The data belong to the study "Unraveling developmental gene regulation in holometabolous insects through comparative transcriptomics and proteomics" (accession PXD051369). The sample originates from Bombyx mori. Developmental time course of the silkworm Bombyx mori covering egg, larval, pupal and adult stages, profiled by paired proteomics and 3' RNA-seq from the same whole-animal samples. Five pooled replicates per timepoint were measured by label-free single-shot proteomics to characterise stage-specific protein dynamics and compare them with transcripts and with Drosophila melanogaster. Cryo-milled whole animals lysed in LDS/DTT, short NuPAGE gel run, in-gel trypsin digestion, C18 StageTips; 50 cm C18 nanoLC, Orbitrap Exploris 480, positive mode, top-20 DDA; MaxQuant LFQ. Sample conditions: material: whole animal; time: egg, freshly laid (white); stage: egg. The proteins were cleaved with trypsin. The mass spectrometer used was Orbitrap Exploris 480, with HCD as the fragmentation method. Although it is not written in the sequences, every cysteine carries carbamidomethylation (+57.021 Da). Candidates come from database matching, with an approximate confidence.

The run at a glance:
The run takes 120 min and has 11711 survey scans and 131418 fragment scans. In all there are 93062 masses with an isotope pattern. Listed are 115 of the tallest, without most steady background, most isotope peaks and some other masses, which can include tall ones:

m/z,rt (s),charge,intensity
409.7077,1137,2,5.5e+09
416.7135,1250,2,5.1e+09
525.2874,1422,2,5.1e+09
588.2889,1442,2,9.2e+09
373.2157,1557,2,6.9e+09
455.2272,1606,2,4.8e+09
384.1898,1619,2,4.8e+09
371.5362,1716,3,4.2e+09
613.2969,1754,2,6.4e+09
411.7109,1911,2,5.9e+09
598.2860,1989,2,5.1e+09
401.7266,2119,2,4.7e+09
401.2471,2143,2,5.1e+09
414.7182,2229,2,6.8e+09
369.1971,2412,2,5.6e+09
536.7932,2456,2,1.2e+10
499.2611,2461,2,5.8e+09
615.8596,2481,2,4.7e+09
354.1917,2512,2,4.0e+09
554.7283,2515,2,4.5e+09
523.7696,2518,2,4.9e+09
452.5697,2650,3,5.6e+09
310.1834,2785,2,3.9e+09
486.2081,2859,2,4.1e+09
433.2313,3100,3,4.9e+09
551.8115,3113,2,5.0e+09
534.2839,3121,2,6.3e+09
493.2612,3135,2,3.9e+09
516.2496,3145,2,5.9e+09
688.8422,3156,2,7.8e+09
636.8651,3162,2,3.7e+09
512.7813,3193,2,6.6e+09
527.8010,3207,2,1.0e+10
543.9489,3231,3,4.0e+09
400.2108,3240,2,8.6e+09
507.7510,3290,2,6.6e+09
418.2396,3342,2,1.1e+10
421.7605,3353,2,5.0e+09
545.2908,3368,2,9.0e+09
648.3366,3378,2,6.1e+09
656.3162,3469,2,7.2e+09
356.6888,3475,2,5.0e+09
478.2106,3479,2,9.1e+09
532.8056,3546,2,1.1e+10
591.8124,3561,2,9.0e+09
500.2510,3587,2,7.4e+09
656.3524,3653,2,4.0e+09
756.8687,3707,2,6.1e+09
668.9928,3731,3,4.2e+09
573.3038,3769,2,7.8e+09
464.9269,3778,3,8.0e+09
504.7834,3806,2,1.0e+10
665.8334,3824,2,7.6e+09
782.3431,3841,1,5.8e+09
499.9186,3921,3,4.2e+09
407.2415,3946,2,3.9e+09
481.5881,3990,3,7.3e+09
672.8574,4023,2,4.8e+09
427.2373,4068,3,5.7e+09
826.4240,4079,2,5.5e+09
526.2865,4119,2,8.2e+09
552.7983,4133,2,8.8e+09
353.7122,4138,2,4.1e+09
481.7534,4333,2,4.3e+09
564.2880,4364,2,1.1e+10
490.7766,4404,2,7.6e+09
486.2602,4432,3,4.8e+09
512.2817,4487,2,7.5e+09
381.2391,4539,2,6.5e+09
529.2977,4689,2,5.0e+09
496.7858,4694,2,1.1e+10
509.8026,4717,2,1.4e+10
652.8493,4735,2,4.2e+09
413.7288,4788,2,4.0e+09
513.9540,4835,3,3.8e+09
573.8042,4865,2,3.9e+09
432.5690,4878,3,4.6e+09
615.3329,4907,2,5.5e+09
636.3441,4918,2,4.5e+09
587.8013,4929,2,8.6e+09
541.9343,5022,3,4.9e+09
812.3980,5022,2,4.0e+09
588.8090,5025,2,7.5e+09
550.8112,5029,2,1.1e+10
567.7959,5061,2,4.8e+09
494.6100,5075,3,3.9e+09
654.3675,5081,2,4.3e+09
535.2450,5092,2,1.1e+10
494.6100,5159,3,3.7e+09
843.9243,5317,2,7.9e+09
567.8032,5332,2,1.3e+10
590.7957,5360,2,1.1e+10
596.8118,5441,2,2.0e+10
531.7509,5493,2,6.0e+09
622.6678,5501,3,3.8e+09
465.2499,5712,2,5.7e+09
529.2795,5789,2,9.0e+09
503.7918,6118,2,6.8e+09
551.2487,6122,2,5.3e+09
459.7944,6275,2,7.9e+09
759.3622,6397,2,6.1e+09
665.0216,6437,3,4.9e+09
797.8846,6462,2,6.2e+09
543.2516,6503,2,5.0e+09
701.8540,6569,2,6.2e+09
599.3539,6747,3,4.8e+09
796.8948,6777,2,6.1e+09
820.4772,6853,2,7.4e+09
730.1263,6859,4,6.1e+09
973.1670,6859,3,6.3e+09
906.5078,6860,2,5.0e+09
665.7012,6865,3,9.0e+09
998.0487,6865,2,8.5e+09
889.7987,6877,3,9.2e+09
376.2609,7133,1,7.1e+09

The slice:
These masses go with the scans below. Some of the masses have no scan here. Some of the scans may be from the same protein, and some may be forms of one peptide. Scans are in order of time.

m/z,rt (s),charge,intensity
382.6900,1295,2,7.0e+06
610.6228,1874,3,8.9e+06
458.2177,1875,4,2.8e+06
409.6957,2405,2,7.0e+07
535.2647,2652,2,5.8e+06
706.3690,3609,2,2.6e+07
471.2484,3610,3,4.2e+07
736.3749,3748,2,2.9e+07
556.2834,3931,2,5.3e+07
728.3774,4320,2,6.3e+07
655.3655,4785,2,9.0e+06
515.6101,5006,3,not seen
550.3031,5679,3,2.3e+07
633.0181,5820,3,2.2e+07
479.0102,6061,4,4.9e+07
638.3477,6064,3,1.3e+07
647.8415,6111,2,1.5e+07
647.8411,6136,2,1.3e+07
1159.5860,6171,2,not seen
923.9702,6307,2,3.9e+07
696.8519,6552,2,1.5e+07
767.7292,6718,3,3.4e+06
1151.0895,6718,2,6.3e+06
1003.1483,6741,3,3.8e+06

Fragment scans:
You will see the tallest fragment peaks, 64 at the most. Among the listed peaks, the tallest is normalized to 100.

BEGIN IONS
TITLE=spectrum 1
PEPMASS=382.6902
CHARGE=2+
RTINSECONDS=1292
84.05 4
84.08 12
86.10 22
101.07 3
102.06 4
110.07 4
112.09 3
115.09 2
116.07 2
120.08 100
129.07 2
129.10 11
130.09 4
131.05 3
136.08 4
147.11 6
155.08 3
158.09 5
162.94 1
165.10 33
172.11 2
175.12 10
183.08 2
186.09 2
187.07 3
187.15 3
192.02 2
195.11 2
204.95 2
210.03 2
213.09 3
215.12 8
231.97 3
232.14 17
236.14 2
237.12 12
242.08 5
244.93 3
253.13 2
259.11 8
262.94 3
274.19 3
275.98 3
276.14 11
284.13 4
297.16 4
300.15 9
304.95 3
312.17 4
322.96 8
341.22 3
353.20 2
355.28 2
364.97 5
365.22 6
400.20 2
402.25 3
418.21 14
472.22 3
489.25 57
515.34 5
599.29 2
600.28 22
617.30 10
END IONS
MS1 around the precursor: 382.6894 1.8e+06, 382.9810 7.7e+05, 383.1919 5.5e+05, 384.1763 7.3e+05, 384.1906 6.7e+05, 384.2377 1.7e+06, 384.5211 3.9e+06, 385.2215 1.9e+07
Leading candidate: FQAGEGR (very high)
From: E1 ubiquitin-activating enzyme (A0A8R2AJ07)
Identified fragments:
120.08 imm F
489.25 y5
600.28 y6-NH3
232.14 y2
418.21 y4
276.14 b2
617.30 y6
175.12 y1
300.15 y6-H2O 2+
259.11 b2-NH3
215.12 y2-NH3
158.09 y1-NH3
102.06 imm E
84.05 imm E-H2O
187.07 internal GE
112.09 imm R-NH3
101.07 imm Q
472.22 y5-NH3
129.07 internal AG
599.29 y6-H2O
400.20 y4-H2O

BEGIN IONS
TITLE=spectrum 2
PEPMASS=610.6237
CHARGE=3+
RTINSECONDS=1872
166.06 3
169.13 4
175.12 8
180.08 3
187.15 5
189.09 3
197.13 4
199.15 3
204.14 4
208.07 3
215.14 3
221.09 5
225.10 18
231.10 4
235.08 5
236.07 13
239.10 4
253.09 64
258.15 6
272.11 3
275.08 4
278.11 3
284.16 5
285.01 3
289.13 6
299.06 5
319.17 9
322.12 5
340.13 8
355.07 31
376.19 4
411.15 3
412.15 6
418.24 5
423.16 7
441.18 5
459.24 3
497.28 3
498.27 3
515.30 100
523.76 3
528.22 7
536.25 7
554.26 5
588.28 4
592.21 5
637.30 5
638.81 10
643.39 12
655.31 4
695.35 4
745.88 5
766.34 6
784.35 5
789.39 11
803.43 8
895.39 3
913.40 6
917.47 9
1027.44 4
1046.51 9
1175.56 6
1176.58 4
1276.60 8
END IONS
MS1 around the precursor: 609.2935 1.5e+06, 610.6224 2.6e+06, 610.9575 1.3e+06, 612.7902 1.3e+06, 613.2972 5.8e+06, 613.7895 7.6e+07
Leading candidate: DHSTLTEENCKPVGSR (very high)
From: E1 ubiquitin-activating enzyme (A0A8R2AJ07)
Identified fragments:
515.30 y5
253.09 b2
225.10 a2
643.39 y6
789.39 y14 2+
638.81 y11 2+
917.47 y8
319.17 y3
1046.51 y9
1276.60 y11
803.43 y7
175.12 y1
340.13 b3
423.16 b4-H2O
536.25 b5-H2O
1175.56 y10
289.13 internal CK
766.34 b7-H2O
258.15 y5 2+
913.40 b8
637.30 b6-H2O
187.15 internal TL-CO
322.12 b3-H2O
418.24 y4
554.26 b5
235.08 b2-H2O
441.18 b4
745.88 y13 2+
784.35 b7
695.35 y12 2+
655.31 b6
231.10 internal TE
275.08 internal NC
169.13 internal PV-CO
197.13 internal PV
1027.44 b9
588.28 y10 2+
498.27 y5-NH3
189.09 internal ST
523.76 y9 2+
215.14 internal TL
895.39 b8-H2O
497.28 y5-H2O
459.24 y8 2+

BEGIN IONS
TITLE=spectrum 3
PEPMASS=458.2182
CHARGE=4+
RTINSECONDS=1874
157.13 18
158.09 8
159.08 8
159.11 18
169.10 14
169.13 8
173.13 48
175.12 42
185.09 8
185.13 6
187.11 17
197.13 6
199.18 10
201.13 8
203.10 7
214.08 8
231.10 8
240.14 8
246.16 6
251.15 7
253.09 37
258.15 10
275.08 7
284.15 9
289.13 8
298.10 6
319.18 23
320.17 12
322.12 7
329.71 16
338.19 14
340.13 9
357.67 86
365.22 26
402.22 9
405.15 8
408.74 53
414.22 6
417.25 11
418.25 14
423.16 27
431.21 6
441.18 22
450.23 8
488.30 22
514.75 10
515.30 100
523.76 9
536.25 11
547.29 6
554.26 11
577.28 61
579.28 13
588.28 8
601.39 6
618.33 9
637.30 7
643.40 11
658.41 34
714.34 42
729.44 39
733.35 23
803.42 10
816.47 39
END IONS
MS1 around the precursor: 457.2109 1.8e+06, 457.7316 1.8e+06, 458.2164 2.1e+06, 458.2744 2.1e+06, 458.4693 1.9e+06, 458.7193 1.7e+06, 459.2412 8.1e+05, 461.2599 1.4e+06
The same neutral mass as scan 2, at another charge and at about the same time. Shared peaks include that scan's y3, y4, y5, y5 2+, y6, y7, y9 2+ and y10 2+.
Leading candidate: DHSTLTEENCKPVGSR (very high)
From: E1 ubiquitin-activating enzyme (A0A8R2AJ07)
Identified fragments:
515.30 y5
175.12 y1
253.09 b2
423.16 b4-H2O
319.18 y3
441.18 b4
418.25 y4
579.28 y10-H2O 2+
554.26 b5
536.25 b5-H2O
643.40 y6
803.42 y7
514.75 y9-H2O 2+
258.15 y5 2+
340.13 b3
402.22 y7 2+
523.76 y9 2+
588.28 y10 2+
450.23 y8-H2O 2+
158.09 y1-NH3
322.12 b3-H2O
637.30 b6-H2O

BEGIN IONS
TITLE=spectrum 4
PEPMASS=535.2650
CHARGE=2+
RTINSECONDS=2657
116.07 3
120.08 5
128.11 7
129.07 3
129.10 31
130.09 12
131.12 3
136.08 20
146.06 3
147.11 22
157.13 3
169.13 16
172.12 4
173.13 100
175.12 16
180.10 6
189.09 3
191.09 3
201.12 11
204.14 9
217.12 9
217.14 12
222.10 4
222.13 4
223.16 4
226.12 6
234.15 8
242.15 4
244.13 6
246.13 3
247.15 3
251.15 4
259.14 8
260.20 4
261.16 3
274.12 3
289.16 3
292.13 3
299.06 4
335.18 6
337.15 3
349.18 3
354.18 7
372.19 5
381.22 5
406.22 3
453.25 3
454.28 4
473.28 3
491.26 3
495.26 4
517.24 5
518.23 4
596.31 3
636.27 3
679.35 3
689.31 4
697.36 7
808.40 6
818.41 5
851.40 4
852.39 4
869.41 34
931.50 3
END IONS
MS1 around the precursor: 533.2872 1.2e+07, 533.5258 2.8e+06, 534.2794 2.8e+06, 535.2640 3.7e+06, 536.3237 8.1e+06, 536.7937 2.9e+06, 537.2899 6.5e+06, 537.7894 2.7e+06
Leading candidate: SIGDTTNFSK (very high)
From: E1 ubiquitin-activating enzyme (A0A8R2AJ07)
Identified fragments:
173.13 a2
869.41 y8
129.10 y1-H2O
147.11 y1
130.09 y1-NH3
201.12 b2
217.12 y2-NH3
234.15 y2
697.36 y6
120.08 imm F
381.22 y3
495.26 y4
689.31 b7
851.40 y8-H2O
852.39 y8-NH3
596.31 y5
679.35 y6-H2O

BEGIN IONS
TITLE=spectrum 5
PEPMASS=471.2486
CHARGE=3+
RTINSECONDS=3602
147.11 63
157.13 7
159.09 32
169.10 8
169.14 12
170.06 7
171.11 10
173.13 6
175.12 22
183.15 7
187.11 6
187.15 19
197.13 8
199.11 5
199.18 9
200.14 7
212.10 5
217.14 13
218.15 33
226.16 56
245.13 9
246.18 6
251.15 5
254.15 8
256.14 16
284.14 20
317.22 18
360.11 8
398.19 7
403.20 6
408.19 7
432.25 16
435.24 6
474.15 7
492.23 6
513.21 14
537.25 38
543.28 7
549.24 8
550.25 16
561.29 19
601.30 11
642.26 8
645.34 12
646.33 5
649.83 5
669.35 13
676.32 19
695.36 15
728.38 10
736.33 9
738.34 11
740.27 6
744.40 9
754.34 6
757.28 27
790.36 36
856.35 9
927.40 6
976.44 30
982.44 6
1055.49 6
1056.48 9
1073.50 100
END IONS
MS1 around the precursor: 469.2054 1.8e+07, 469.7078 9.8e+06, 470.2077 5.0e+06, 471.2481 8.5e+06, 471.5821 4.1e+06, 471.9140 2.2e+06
Leading candidate: LPKPWNDEDVAK (very high)
From: E1 ubiquitin-activating enzyme (A0A8R2AJ07)
Identified fragments:
1073.50 y9
147.11 y1
226.16 internal PK
537.25 y9 2+
790.36 y7
218.15 y2
159.09 imm W
976.44 y8
757.28 internal PWNDED
284.14 internal PW
561.29 y5
676.32 y6
317.22 y3
256.14 internal PW-CO
432.25 y4
513.21 internal PWND
601.30 y10 2+
171.11 internal VA
1056.48 y9-NH3
642.26 internal PWNDE
360.11 internal DED
398.19 internal PWN
183.15 a2
200.14 y2-H2O
543.28 y5-H2O
474.15 internal NDED
1055.49 y9-H2O
649.83 y11 2+

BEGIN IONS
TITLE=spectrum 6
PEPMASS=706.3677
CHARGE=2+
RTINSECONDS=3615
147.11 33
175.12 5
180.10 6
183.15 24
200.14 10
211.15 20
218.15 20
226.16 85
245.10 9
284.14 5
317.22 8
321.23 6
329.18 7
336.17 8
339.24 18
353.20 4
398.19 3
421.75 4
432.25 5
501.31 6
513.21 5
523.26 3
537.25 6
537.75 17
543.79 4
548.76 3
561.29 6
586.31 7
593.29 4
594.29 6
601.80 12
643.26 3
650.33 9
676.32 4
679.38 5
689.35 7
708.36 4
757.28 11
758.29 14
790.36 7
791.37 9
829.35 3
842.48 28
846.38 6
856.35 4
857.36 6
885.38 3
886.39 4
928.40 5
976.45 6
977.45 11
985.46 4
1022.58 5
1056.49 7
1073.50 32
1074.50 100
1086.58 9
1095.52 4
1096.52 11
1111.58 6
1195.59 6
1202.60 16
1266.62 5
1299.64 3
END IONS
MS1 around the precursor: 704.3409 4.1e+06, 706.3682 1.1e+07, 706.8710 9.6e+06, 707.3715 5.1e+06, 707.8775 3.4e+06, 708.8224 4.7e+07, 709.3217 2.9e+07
Same neutral mass as scan 5, in a different charge state and at about the same time. Shared peaks include that scan's y3, y4, y5, y6, y7, y8, y9 and y9 2+.
Leading candidate: LPKPWNDEDVAK (very high)
From: E1 ubiquitin-activating enzyme (A0A8R2AJ07)
Identified fragments:
147.11 y1
1073.50 y9
183.15 a2
218.15 y2
211.15 b2
339.24 b3
757.28 internal PWNDED
200.14 y2-H2O
317.22 y3
790.36 y7
537.25 y9 2+
561.29 y5
976.45 y8
321.23 b3-H2O
513.21 internal PWND
432.25 y4
676.32 y6
1095.52 b9
398.19 internal PWN

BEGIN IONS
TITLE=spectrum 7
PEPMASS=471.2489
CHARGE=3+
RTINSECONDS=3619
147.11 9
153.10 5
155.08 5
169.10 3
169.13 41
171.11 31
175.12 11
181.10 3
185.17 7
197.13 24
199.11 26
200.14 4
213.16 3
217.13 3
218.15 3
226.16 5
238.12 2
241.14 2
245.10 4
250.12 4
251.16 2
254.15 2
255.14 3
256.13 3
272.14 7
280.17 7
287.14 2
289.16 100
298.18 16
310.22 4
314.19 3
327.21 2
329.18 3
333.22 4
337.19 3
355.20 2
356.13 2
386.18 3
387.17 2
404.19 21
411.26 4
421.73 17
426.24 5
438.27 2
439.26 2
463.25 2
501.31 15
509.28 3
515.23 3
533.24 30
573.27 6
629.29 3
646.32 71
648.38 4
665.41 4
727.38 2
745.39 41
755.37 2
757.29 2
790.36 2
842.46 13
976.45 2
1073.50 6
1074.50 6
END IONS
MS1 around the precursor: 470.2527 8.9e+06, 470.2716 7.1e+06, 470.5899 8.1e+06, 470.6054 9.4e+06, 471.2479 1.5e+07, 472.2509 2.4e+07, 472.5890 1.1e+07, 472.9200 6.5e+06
The same precursor as scan 5 and at about the same time. The peaks in common include that scan's y1, y2, y7, y8 and y9.
Leading candidate: LPKPWNDEDVAK (high)
From: E1 ubiquitin-activating enzyme (A0A8R2AJ07)
Identified fragments:
147.11 y1
1074.50 y9 13C
1073.50 y9
200.14 y2-H2O
218.15 y2
790.36 y7
976.45 y8

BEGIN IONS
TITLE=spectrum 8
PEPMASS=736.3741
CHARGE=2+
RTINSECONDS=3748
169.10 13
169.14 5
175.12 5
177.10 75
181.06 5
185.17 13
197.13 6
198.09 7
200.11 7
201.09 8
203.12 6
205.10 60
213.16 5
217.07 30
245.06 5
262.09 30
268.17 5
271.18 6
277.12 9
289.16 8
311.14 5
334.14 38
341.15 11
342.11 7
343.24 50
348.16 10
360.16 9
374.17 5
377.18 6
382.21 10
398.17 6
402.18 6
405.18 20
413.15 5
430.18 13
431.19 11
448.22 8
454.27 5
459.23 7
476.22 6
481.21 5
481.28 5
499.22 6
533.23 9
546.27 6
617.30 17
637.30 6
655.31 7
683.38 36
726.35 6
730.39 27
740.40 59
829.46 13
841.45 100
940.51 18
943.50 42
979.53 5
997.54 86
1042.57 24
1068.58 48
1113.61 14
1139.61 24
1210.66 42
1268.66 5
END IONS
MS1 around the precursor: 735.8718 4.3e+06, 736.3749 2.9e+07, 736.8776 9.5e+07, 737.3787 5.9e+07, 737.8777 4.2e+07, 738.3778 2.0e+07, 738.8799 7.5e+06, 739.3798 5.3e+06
Leading candidate: M(+15.99)NPAVNVLAQENR (very high)
From: E1 ubiquitin-activating enzyme (A0A8R2AJ07)
Identified fragments:
1210.66 y11
943.50 y8
262.09 b2
730.39 y6
1042.57 y9
617.30 y5
1113.61 y10
829.46 y7
430.18 b4
382.21 internal NPAV
289.16 y2
198.09 b2-CH4SO
546.27 y4
402.18 a4
413.15 b4-NH3
245.06 b2-NH3
268.17 internal PAV
175.12 y1
481.28 internal PAVNV
Probable second peptide in the scan: GFEAAGVTGPGGEPVK [z=2] - b2 205.10, b3 334.14, y3 343.24, b4 405.18, b5 476.22, y7 683.38, y8 740.40, y9 841.45, y10 940.51, y11 997.54, y12 1068.58, y13 1139.61, y14 1268.66

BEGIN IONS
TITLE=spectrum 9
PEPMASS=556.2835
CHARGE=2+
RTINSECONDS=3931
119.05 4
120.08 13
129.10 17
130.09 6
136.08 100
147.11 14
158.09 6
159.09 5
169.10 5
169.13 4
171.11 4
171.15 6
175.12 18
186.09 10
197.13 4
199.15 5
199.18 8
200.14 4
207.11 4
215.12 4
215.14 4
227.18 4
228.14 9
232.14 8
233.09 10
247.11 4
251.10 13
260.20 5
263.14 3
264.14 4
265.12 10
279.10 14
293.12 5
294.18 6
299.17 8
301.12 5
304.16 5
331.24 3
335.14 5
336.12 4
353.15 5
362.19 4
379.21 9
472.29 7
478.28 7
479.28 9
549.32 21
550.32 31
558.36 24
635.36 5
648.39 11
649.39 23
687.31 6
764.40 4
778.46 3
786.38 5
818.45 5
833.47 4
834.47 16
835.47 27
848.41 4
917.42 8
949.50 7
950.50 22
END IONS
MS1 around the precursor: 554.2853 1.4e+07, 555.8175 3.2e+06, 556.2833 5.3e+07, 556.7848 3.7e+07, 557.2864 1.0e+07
Leading candidate: YDGQVAVFGR (very high)
From: E1 ubiquitin-activating enzyme (A0A8R2AJ07)
Identified fragments:
136.08 imm Y
549.32 y5
175.12 y1
279.10 b2
120.08 imm F
251.10 a2
648.39 y6
379.21 y3
299.17 internal QVA
232.14 y2
478.28 y4
158.09 y1-NH3
301.12 internal DGQ
362.19 y3-NH3
833.47 y8
215.12 y2-NH3
336.12 b3

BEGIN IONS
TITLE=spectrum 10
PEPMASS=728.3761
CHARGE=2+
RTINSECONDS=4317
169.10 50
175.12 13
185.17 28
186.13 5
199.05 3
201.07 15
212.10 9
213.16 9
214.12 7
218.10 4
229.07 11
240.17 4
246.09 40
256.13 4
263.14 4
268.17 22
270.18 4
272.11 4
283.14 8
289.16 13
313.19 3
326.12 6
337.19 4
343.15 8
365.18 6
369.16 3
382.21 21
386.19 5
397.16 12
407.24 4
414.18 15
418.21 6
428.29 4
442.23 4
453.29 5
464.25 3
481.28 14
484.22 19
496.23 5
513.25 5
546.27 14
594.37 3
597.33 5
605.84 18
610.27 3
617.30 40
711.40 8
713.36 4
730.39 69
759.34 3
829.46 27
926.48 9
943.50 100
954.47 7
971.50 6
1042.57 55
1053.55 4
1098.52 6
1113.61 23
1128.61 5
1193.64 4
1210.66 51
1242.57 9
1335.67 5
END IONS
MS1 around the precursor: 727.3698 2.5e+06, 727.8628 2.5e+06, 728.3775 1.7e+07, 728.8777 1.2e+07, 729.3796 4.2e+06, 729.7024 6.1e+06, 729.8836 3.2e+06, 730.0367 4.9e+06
Compared with scan 8, the neutral mass is about 16.00 Da lighter. The peaks in common include that scan's y4, y5, y6, y7, y8, y9, y10 and y11. Moved by the same mass: scan 8's b2 to 246.09, b4 to 414.18.
Leading candidate: MNPAVNVLAQENR (very high)
From: E1 ubiquitin-activating enzyme (A0A8R2AJ07)
Identified fragments:
943.50 y8
730.39 y6
1042.57 y9
1210.66 y11
169.10 internal PA
617.30 y5
246.09 b2
185.17 internal VL-CO
829.46 y7
1113.61 y10
268.17 internal PAV
382.21 internal NPAV
605.84 y11 2+
414.18 b4
481.28 internal PAVNV
546.27 y4
175.12 y1
289.16 y2
397.16 b4-NH3
229.07 b2-NH3
213.16 internal VL
926.48 y8-NH3
212.10 internal NP
283.14 internal NPA
343.15 b3
214.12 internal VN
418.21 y3
326.12 b3-NH3
386.19 a4
513.25 b5
597.33 y11-NH3 2+
186.13 internal VN-CO
496.23 b5-NH3
1193.64 y11-NH3
218.10 a2
713.36 y6-NH3
313.19 internal VNV
610.27 b6-NH3

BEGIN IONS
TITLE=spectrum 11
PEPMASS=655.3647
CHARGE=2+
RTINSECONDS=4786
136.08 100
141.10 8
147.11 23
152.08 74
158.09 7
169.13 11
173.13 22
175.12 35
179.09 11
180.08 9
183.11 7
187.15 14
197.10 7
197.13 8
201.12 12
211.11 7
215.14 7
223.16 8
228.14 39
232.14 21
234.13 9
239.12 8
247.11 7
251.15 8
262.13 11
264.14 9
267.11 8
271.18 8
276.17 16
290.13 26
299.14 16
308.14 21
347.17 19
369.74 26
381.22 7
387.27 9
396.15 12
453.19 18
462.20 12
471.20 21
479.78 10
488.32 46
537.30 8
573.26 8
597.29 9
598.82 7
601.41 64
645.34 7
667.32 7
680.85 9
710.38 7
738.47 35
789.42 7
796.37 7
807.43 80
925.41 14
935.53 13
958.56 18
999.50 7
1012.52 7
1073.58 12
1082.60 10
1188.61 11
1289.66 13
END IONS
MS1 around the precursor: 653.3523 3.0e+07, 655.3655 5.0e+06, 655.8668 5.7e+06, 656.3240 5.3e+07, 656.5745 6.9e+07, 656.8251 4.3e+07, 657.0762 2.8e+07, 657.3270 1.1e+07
Leading candidate: INFKPLSESFK (very high)
From: E1 ubiquitin-activating enzyme (A0A8R2AJ07)
Identified fragments:
807.43 y7
228.14 b2
147.11 y1
276.17 y2-H2O
935.53 y8
1082.60 y9
597.29 y5
381.22 y3
710.38 y6
598.82 y10 2+
789.42 y7-H2O
211.11 b2-NH3

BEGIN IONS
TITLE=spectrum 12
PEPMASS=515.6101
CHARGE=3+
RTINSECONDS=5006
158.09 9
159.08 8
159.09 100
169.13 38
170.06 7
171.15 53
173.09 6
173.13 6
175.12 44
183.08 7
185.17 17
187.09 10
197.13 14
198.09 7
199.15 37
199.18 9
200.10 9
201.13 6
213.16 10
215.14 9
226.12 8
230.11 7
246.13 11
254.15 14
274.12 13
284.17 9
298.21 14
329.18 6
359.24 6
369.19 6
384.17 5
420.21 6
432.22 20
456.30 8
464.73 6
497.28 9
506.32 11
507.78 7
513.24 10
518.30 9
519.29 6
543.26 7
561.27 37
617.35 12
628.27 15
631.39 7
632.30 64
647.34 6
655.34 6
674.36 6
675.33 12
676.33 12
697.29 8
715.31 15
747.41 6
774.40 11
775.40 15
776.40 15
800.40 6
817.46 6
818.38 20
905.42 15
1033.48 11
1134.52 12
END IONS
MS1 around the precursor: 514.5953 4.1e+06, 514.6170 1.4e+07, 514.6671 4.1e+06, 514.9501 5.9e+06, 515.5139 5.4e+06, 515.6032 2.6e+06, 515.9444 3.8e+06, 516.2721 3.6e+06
Leading candidate: VVVLTGASWAEQER (very high)
From: E1 ubiquitin-activating enzyme (A0A8R2AJ07)
Identified fragments:
159.09 imm W
632.30 y5
171.15 a2
175.12 y1
199.15 b2
561.27 y4
432.22 y3
818.38 y6
185.17 internal VL-CO
905.42 y7
197.13 internal LT-H2O
298.21 b3
274.12 internal SW
1134.52 y10
246.13 internal SW-CO
1033.48 y9
213.16 internal VL
215.14 internal LT
158.09 y1-NH3
159.08 internal TG
230.11 internal TGA
543.26 y4-H2O

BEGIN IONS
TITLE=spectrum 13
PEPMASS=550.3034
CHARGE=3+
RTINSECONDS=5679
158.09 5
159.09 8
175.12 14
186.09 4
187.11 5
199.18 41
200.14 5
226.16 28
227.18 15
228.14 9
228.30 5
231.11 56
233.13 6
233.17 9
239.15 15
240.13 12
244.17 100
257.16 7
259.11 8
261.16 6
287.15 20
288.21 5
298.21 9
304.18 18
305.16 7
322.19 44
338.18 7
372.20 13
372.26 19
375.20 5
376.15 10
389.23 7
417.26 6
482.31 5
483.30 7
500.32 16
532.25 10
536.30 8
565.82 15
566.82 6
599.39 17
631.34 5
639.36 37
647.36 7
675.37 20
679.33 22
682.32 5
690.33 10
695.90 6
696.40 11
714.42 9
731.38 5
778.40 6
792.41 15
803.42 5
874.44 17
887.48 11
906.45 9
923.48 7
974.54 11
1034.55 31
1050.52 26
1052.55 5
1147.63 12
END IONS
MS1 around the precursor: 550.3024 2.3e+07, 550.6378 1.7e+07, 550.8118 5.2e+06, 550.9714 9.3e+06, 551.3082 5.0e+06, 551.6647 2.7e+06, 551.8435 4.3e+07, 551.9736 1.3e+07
Leading candidate: (-17.03)-QFLFRPYDVQKPK (very high)
From: E1 ubiquitin-activating enzyme (A0A8R2AJ07)
Identified fragments:
244.17 y2
231.11 a2
639.36 y10 2+
226.16 y2-H2O
1050.52 b8
675.37 b5
372.26 y3
304.18 internal FR
599.39 y5
500.32 y4
565.82 y9 2+
372.20 b3
974.54 y8
696.40 y6-H2O
532.25 internal RPYD
376.15 internal PYD
228.14 internal VQ
714.42 y6
259.11 b2
257.16 internal QK
338.18 b5 2+
483.30 y4-NH3
417.26 internal LFR
695.90 y11 2+
731.38 internal PYDVQK
200.14 internal VQ-CO
Probable second peptide in the scan: LIALWENNK [z=2] - b2 227.18, y2 261.16, b3 298.21, y3 375.20, y5 690.33, y7 874.44

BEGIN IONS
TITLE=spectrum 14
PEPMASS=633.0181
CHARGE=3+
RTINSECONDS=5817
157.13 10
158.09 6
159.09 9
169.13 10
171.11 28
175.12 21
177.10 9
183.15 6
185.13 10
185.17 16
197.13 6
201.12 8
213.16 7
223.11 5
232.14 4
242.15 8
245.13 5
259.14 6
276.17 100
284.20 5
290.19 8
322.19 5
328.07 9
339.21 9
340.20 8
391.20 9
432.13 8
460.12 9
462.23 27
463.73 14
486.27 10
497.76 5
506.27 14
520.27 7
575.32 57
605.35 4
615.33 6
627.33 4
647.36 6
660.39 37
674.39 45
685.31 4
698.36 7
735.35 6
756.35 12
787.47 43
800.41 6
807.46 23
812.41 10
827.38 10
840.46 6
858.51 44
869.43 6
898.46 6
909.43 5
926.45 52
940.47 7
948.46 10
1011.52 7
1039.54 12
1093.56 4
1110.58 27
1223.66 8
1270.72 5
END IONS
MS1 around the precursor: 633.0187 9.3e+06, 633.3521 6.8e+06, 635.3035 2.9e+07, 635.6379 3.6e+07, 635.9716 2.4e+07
Leading candidate: VAAFTHANNIALVIADTR (very high)
From: E1 ubiquitin-activating enzyme (A0A8R2AJ07)
Identified fragments:
276.17 y2
575.32 y5
926.45 b9
674.39 y6
858.51 y8
787.47 y7
171.11 b2
1110.58 b11
462.23 y4
175.12 y1
185.17 internal LV-CO
463.73 b9 2+
1039.54 b10
185.13 internal IA
812.41 b8
157.13 internal IA-CO
391.20 y3
1223.66 b12
242.15 b3
698.36 b7
213.16 internal LV
520.27 b10 2+
898.46 a9
158.09 y1-NH3
259.14 y2-NH3
909.43 b9-NH3
223.11 y4-NH3 2+
1270.72 y12
284.20 internal ALV
627.33 b6
1093.56 b11-NH3

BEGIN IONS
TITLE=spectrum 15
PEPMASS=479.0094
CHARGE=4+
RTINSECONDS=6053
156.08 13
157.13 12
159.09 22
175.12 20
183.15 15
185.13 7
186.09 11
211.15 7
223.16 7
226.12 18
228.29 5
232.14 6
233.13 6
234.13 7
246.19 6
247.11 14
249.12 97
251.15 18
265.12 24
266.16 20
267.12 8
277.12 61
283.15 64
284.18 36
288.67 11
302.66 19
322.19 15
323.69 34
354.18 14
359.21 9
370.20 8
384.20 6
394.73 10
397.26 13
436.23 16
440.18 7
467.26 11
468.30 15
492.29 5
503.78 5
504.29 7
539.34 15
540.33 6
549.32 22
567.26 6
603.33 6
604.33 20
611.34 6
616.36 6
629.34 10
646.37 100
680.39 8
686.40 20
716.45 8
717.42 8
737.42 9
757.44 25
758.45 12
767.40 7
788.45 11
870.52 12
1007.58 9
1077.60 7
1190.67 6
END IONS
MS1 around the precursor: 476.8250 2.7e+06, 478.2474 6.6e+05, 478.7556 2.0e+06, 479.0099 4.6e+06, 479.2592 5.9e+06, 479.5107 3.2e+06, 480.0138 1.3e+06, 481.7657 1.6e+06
Leading candidate: FEYPQQLHLAFAALHK (very high)
From: E1 ubiquitin-activating enzyme (A0A8R2AJ07)
Identified fragments:
249.12 a2
277.12 b2
284.18 y2
757.44 y7
266.16 y2-H2O
686.40 y6
604.33 internal PQQLH
468.30 y4
539.34 y5
322.19 internal HLA
354.18 internal PQQ
397.26 y3
870.52 y8
467.26 internal PQQL
737.42 y13 2+
1007.58 y9
680.39 y12-NH3 2+
504.29 y9 2+
440.18 b3
616.36 y11-NH3 2+

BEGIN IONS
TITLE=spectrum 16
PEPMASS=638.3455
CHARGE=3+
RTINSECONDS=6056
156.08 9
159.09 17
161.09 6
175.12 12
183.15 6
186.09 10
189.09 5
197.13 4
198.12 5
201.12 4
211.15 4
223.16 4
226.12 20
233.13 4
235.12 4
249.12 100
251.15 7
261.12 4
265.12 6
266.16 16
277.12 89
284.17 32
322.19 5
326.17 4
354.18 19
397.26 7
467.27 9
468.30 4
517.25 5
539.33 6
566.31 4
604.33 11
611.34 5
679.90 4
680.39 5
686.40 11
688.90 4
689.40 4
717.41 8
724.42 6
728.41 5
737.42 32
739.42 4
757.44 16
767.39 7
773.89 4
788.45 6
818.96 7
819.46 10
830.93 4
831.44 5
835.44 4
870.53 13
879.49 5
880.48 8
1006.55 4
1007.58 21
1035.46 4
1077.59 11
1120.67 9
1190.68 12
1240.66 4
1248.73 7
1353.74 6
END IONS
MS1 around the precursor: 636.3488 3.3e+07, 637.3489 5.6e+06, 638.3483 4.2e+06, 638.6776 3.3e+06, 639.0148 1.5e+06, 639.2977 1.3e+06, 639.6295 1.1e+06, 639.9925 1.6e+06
The same neutral mass as scan 15, at another charge and at about the same time. The peaks in common include scan 15's y3, y4, y5, y6, y7, y8, y9 and y13 2+.
Leading candidate: FEYPQQLHLAFAALHK (very high)
From: E1 ubiquitin-activating enzyme (A0A8R2AJ07)
Identified fragments:
249.12 a2
277.12 b2
284.17 y2
737.42 y13 2+
1007.58 y9
226.12 internal PQ
354.18 internal PQQ
757.44 y7
266.16 y2-H2O
870.53 y8
604.33 internal PQQLH
686.40 y6
819.46 y14 2+ 13C
1120.67 y10
467.27 internal PQQL
717.41 internal PQQLHL
251.15 internal LH
1248.73 y11
818.96 y14 2+
397.26 y3
539.33 y5
322.19 internal HLA
517.25 internal YPQQ
680.39 y12-NH3 2+
198.12 internal PQ-CO
689.40 y12 2+ 13C
468.30 y4
688.90 y12 2+
261.12 internal YP
223.16 internal LH-CO
233.13 internal YP-CO

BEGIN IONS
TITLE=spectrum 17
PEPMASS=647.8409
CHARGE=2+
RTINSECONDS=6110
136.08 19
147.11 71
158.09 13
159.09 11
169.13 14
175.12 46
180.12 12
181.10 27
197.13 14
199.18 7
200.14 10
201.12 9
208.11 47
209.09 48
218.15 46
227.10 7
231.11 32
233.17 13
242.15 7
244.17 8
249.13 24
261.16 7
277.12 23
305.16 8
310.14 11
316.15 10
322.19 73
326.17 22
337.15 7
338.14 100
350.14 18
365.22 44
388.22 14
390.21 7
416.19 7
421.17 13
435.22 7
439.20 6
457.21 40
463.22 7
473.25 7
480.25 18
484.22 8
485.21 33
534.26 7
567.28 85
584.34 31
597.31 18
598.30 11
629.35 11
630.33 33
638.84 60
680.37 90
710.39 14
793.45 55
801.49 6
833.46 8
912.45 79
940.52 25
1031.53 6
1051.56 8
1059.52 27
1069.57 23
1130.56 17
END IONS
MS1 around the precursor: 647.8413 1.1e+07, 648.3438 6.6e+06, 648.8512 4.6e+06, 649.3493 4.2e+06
Leading candidate: QPEFLISDFAK (very high)
From: E1 ubiquitin-activating enzyme (A0A8R2AJ07)
Identified fragments:
338.14 b3-NH3
680.37 y6
567.28 y5
912.45 b8-H2O
147.11 y1
638.84 precursor-H2O 2+
793.45 y7
209.09 b2-NH3
208.11 b2-H2O
218.15 y2
365.22 y3
485.21 b4-NH3
1059.52 b9-H2O
940.52 y8
249.13 internal EF-CO
277.12 internal EF
1069.57 y9
597.31 b5-H2O
480.25 y4
350.14 internal SDF
1130.56 b10-H2O
710.39 b6-H2O
388.22 y7-H2O 2+
421.17 internal SDFA
233.17 internal FL-CO
200.14 y2-H2O
316.15 internal ISD
201.12 y2-NH3
484.22 b4-H2O
1051.56 y9-H2O
227.10 internal PE
390.21 internal EFL
463.22 y4-NH3
261.16 internal FL
337.15 b3-H2O

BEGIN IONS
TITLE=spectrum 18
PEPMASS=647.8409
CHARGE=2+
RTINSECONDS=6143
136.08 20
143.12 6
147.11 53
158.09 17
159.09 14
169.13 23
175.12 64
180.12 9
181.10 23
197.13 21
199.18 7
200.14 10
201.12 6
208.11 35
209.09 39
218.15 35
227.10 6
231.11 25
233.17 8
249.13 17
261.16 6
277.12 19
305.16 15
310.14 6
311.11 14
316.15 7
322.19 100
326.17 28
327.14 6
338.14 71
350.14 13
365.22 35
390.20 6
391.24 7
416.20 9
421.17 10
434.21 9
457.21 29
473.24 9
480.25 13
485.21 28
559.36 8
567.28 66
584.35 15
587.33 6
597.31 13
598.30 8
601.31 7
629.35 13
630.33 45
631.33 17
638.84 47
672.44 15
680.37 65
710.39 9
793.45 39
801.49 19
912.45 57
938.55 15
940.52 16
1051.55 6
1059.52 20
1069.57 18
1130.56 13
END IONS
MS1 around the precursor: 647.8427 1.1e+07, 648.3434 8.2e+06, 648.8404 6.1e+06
Same precursor as scan 17. The peaks in common include scan 17's y2, y3, y4, y5, y6, y7, y8 and y9.
Leading candidate: QPEFLISDFAK (very high)
From: E1 ubiquitin-activating enzyme (A0A8R2AJ07)
Identified fragments:
338.14 b3-NH3
567.28 y5
680.37 y6
912.45 b8-H2O
147.11 y1
638.84 precursor-H2O 2+
793.45 y7
209.09 b2-NH3
208.11 b2-H2O
218.15 y2
365.22 y3
485.21 b4-NH3
1059.52 b9-H2O
277.12 internal EF
1069.57 y9
249.13 internal EF-CO
940.52 y8
480.25 y4
597.31 b5-H2O
1130.56 b10-H2O
350.14 internal SDF
421.17 internal SDFA
200.14 y2-H2O
710.39 b6-H2O
233.17 internal FL-CO
316.15 internal ISD
227.10 internal PE
261.16 internal FL
390.20 internal EFL
1051.55 y9-H2O
201.12 y2-NH3

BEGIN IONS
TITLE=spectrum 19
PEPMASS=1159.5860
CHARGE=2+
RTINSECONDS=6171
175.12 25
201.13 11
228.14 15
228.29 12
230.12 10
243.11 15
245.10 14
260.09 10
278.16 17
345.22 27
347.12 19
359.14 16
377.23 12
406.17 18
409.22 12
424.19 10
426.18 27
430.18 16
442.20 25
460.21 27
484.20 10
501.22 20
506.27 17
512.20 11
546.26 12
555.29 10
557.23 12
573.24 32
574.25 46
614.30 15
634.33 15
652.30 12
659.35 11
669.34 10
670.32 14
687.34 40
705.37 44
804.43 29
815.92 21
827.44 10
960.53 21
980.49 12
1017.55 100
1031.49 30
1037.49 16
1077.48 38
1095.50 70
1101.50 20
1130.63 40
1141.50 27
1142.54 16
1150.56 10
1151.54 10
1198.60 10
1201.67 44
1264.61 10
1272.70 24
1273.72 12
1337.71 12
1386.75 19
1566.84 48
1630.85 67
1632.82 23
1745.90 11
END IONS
Leading candidate: ISSGDLNPM(+15.99)NAAIGGVVAQEVMK via the M+1 peak (high); ISSGDLNP(+15.99)MNAAIGGVVAQEVMK via the M+1 peak (very low)
Too few site-determining ions to place the modification firmly.
From: E1 ubiquitin-activating enzyme (A0A8R2AJ07)
Identified fragments for the leading candidate:
1017.55 y10
1630.85 y16
1566.84 y16-CH4SO
1201.67 y12
705.37 y6
687.34 b7
1130.63 y11
804.43 y7
460.21 b5
442.20 b5-H2O
1272.70 y13
960.53 y9
815.92 y16 2+
501.22 internal PM(+15.99)NAA
1386.75 y14
347.12 internal SSGD
278.16 y2
506.27 y4
359.14 internal NPM(+15.99)
430.18 internal PM(+15.99)NA
634.33 y5
614.30 internal PM(+15.99)NAAI
228.14 internal LN
245.10 internal PM(+15.99)
670.32 b7-NH3
377.23 y3
201.13 b2
669.34 b7-H2O
1150.56 precursor-NH3 2+
260.09 internal SGD
555.29 b6-H2O

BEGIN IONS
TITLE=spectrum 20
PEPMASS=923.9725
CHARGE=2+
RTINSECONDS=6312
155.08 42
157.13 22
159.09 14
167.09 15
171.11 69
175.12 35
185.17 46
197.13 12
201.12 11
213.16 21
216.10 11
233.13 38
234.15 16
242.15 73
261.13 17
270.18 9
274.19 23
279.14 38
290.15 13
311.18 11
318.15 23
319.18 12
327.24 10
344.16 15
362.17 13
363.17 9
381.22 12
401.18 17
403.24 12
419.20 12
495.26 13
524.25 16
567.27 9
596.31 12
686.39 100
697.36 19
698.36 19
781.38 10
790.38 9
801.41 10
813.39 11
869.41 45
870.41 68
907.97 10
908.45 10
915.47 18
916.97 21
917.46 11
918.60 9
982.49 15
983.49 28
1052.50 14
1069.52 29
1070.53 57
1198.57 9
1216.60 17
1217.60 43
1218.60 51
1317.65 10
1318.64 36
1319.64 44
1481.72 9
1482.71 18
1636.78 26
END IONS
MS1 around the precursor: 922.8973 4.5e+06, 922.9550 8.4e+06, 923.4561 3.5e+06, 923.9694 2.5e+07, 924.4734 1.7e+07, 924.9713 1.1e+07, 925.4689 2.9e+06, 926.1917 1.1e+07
Against scan 4, the neutral mass is about 777.41 Da heavier. Recurring here: scan 4's y2, y3, y4, y5, y6 and y8.
Leading candidate: VLGPYTFSIGDTTNFSK (very high)
From: E1 ubiquitin-activating enzyme (A0A8R2AJ07)
Identified fragments:
185.17 a2
869.41 y8
1069.52 y10
213.16 b2
697.36 y6
915.47 precursor-NH3 2+
1216.60 y11
234.15 y2
982.49 y9
1052.50 y10-NH3
495.26 y4
381.22 y3
596.31 y5
1317.65 y12
270.18 b3

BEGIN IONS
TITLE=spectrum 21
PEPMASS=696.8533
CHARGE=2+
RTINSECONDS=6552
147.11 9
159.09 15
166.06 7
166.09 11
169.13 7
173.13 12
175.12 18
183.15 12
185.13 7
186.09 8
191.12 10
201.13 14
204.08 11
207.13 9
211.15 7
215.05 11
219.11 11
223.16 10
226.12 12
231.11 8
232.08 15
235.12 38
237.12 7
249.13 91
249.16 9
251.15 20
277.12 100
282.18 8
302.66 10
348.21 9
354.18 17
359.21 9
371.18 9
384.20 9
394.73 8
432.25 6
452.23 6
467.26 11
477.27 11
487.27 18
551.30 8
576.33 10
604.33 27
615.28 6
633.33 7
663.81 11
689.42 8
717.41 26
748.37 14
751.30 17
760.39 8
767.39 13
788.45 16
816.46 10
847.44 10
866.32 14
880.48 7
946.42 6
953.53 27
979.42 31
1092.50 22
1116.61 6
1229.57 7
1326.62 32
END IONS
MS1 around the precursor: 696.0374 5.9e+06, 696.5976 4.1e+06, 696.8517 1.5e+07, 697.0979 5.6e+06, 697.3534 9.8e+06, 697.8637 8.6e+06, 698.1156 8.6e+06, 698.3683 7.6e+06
Compared with scan 15, this peptide measures about 520.32 Da lighter. Shared peaks include that scan's b2. Moved by the same mass, divided by the ion's charge: that scan's y6 to 166.09 (y1 here), y7 to 237.12 (y2 here), y9 to 487.27 (y4 here), y13 2+ to 477.27 (y8 2+ here).
Leading candidate: FEYPQQLHLAF (very high)
From: E1 ubiquitin-activating enzyme (A0A8R2AJ07)
Identified fragments:
277.12 b2
249.13 a2
953.53 y8
604.33 internal PQQLH
717.41 internal PQQLHL
487.27 y4
354.18 internal PQQ
467.26 internal PQQL
166.09 y1
219.11 y2-H2O
477.27 y8 2+
237.12 y2
1116.61 y9

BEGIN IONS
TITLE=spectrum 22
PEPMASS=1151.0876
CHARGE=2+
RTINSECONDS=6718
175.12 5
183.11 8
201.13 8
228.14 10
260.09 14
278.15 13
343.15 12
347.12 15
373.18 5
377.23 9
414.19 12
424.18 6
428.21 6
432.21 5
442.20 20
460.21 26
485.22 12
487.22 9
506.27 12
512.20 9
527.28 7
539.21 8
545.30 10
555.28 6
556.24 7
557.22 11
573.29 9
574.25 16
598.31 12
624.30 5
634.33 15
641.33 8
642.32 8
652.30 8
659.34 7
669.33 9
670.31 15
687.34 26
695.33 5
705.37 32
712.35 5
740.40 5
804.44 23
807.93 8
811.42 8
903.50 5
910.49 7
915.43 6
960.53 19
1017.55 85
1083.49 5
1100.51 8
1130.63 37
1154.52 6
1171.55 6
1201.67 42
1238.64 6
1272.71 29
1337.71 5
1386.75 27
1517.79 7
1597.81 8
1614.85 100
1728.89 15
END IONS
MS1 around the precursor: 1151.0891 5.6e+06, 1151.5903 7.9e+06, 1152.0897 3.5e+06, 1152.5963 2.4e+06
Leading candidate: ISSGDLNPMNAAIGGVVAQEVMK (very high)
From: E1 ubiquitin-activating enzyme (A0A8R2AJ07)
Identified fragments:
1614.85 y16
1017.55 y10
1201.67 y12
1130.63 y11
705.37 y6
1272.71 y13
1386.75 y14
460.21 b5
687.34 b7
804.44 y7
442.20 b5-H2O
960.53 y9
670.31 b7-NH3
634.33 y5
347.12 internal SSGD
1728.89 y17
260.09 internal SGD
278.15 y2
506.27 y4
485.22 internal PMNAA
343.15 internal NPM
598.31 internal PMNAAI
228.14 internal LN
545.30 a6
669.33 b7-H2O
377.23 y3
573.29 b6
183.11 b2-H2O
1100.51 b11
201.13 b2
807.93 y16 2+
659.34 a7
1517.79 y15
1171.55 b12
1154.52 b12-NH3
555.28 b6-H2O
428.21 internal VAQE
915.43 b9
432.21 a5
903.50 y8
1083.49 b11-NH3
373.18 internal SGDL

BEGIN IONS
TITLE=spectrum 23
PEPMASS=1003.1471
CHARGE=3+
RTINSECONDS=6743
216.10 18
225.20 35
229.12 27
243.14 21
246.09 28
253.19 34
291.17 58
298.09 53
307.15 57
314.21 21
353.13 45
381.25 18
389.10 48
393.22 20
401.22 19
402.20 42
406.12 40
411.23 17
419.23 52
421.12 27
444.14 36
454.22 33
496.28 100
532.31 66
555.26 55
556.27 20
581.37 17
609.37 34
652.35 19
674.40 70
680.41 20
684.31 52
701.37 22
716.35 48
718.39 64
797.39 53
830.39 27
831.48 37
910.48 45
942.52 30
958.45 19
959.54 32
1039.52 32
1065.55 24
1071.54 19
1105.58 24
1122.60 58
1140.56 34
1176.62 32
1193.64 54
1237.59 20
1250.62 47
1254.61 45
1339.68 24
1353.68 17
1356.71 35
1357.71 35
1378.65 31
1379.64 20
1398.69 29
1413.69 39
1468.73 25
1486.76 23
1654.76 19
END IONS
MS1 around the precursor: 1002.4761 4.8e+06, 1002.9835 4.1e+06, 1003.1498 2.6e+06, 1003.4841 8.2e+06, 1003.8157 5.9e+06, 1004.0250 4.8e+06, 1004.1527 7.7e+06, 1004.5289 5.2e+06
Leading candidate: TVLEDGLYKDEDFEVNTELLETFCK (very high)
From: E1 ubiquitin-activating enzyme (A0A8R2AJ07)
Identified fragments:
307.15 y2
555.26 y4
797.39 y6
684.31 y5
1254.61 y10
910.48 y7
1140.56 y9
454.22 y3
1039.52 y8
1378.65 b12
314.21 b3
1237.59 y10-NH3
1654.76 b14
1353.68 y11

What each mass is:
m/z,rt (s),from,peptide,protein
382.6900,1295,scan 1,FQAGEGR,E1 ubiquitin-activating enzyme (A0A8R2AJ07)
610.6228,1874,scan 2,DHSTLTEENCKPVGSR,E1 ubiquitin-activating enzyme (A0A8R2AJ07)
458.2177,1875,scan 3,DHSTLTEENCKPVGSR,E1 ubiquitin-activating enzyme (A0A8R2AJ07)
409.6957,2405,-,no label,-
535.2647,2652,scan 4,SIGDTTNFSK,E1 ubiquitin-activating enzyme (A0A8R2AJ07)
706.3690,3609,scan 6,LPKPWNDEDVAK,E1 ubiquitin-activating enzyme (A0A8R2AJ07)
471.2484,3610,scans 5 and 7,LPKPWNDEDVAK,E1 ubiquitin-activating enzyme (A0A8R2AJ07)
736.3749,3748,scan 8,M(+15.99)NPAVNVLAQENR,E1 ubiquitin-activating enzyme (A0A8R2AJ07)
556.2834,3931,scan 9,YDGQVAVFGR,E1 ubiquitin-activating enzyme (A0A8R2AJ07)
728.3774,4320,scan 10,MNPAVNVLAQENR,E1 ubiquitin-activating enzyme (A0A8R2AJ07)
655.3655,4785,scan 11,INFKPLSESFK,E1 ubiquitin-activating enzyme (A0A8R2AJ07)
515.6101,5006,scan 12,VVVLTGASWAEQER,E1 ubiquitin-activating enzyme (A0A8R2AJ07)
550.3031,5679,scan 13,(-17.03)-QFLFRPYDVQKPK,E1 ubiquitin-activating enzyme (A0A8R2AJ07)
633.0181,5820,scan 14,VAAFTHANNIALVIADTR,E1 ubiquitin-activating enzyme (A0A8R2AJ07)
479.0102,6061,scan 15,FEYPQQLHLAFAALHK,E1 ubiquitin-activating enzyme (A0A8R2AJ07)
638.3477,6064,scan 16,FEYPQQLHLAFAALHK,E1 ubiquitin-activating enzyme (A0A8R2AJ07)
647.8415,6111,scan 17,QPEFLISDFAK,E1 ubiquitin-activating enzyme (A0A8R2AJ07)
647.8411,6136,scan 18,QPEFLISDFAK,E1 ubiquitin-activating enzyme (A0A8R2AJ07)
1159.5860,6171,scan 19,ISSGDLNPM(+15.99)NAAIGGVVAQEVMK via the M+1 peak (site uncertain),E1 ubiquitin-activating enzyme (A0A8R2AJ07)
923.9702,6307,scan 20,VLGPYTFSIGDTTNFSK,E1 ubiquitin-activating enzyme (A0A8R2AJ07)
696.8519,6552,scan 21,FEYPQQLHLAF,E1 ubiquitin-activating enzyme (A0A8R2AJ07)
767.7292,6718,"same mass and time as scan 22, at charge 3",ISSGDLNPMNAAIGGVVAQEVMK,E1 ubiquitin-activating enzyme (A0A8R2AJ07)
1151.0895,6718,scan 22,ISSGDLNPMNAAIGGVVAQEVMK,E1 ubiquitin-activating enzyme (A0A8R2AJ07)
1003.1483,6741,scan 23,TVLEDGLYKDEDFEVNTELLETFCK,E1 ubiquitin-activating enzyme (A0A8R2AJ07)

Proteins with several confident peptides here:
- Scans 1, 2, 3, 4, 5, 6, 7, 8, 9, 10, 11, 12, 13, 14, 15, 16, 17, 18, 19, 20, 21, 22 and 23: 16 peptides of E1 ubiquitin-activating enzyme (A0A8R2AJ07). These scans cover residues 154-185, 262-278, 294-350, 357-404, 428-453, 508-520 and 531-543 of its 1043 residues.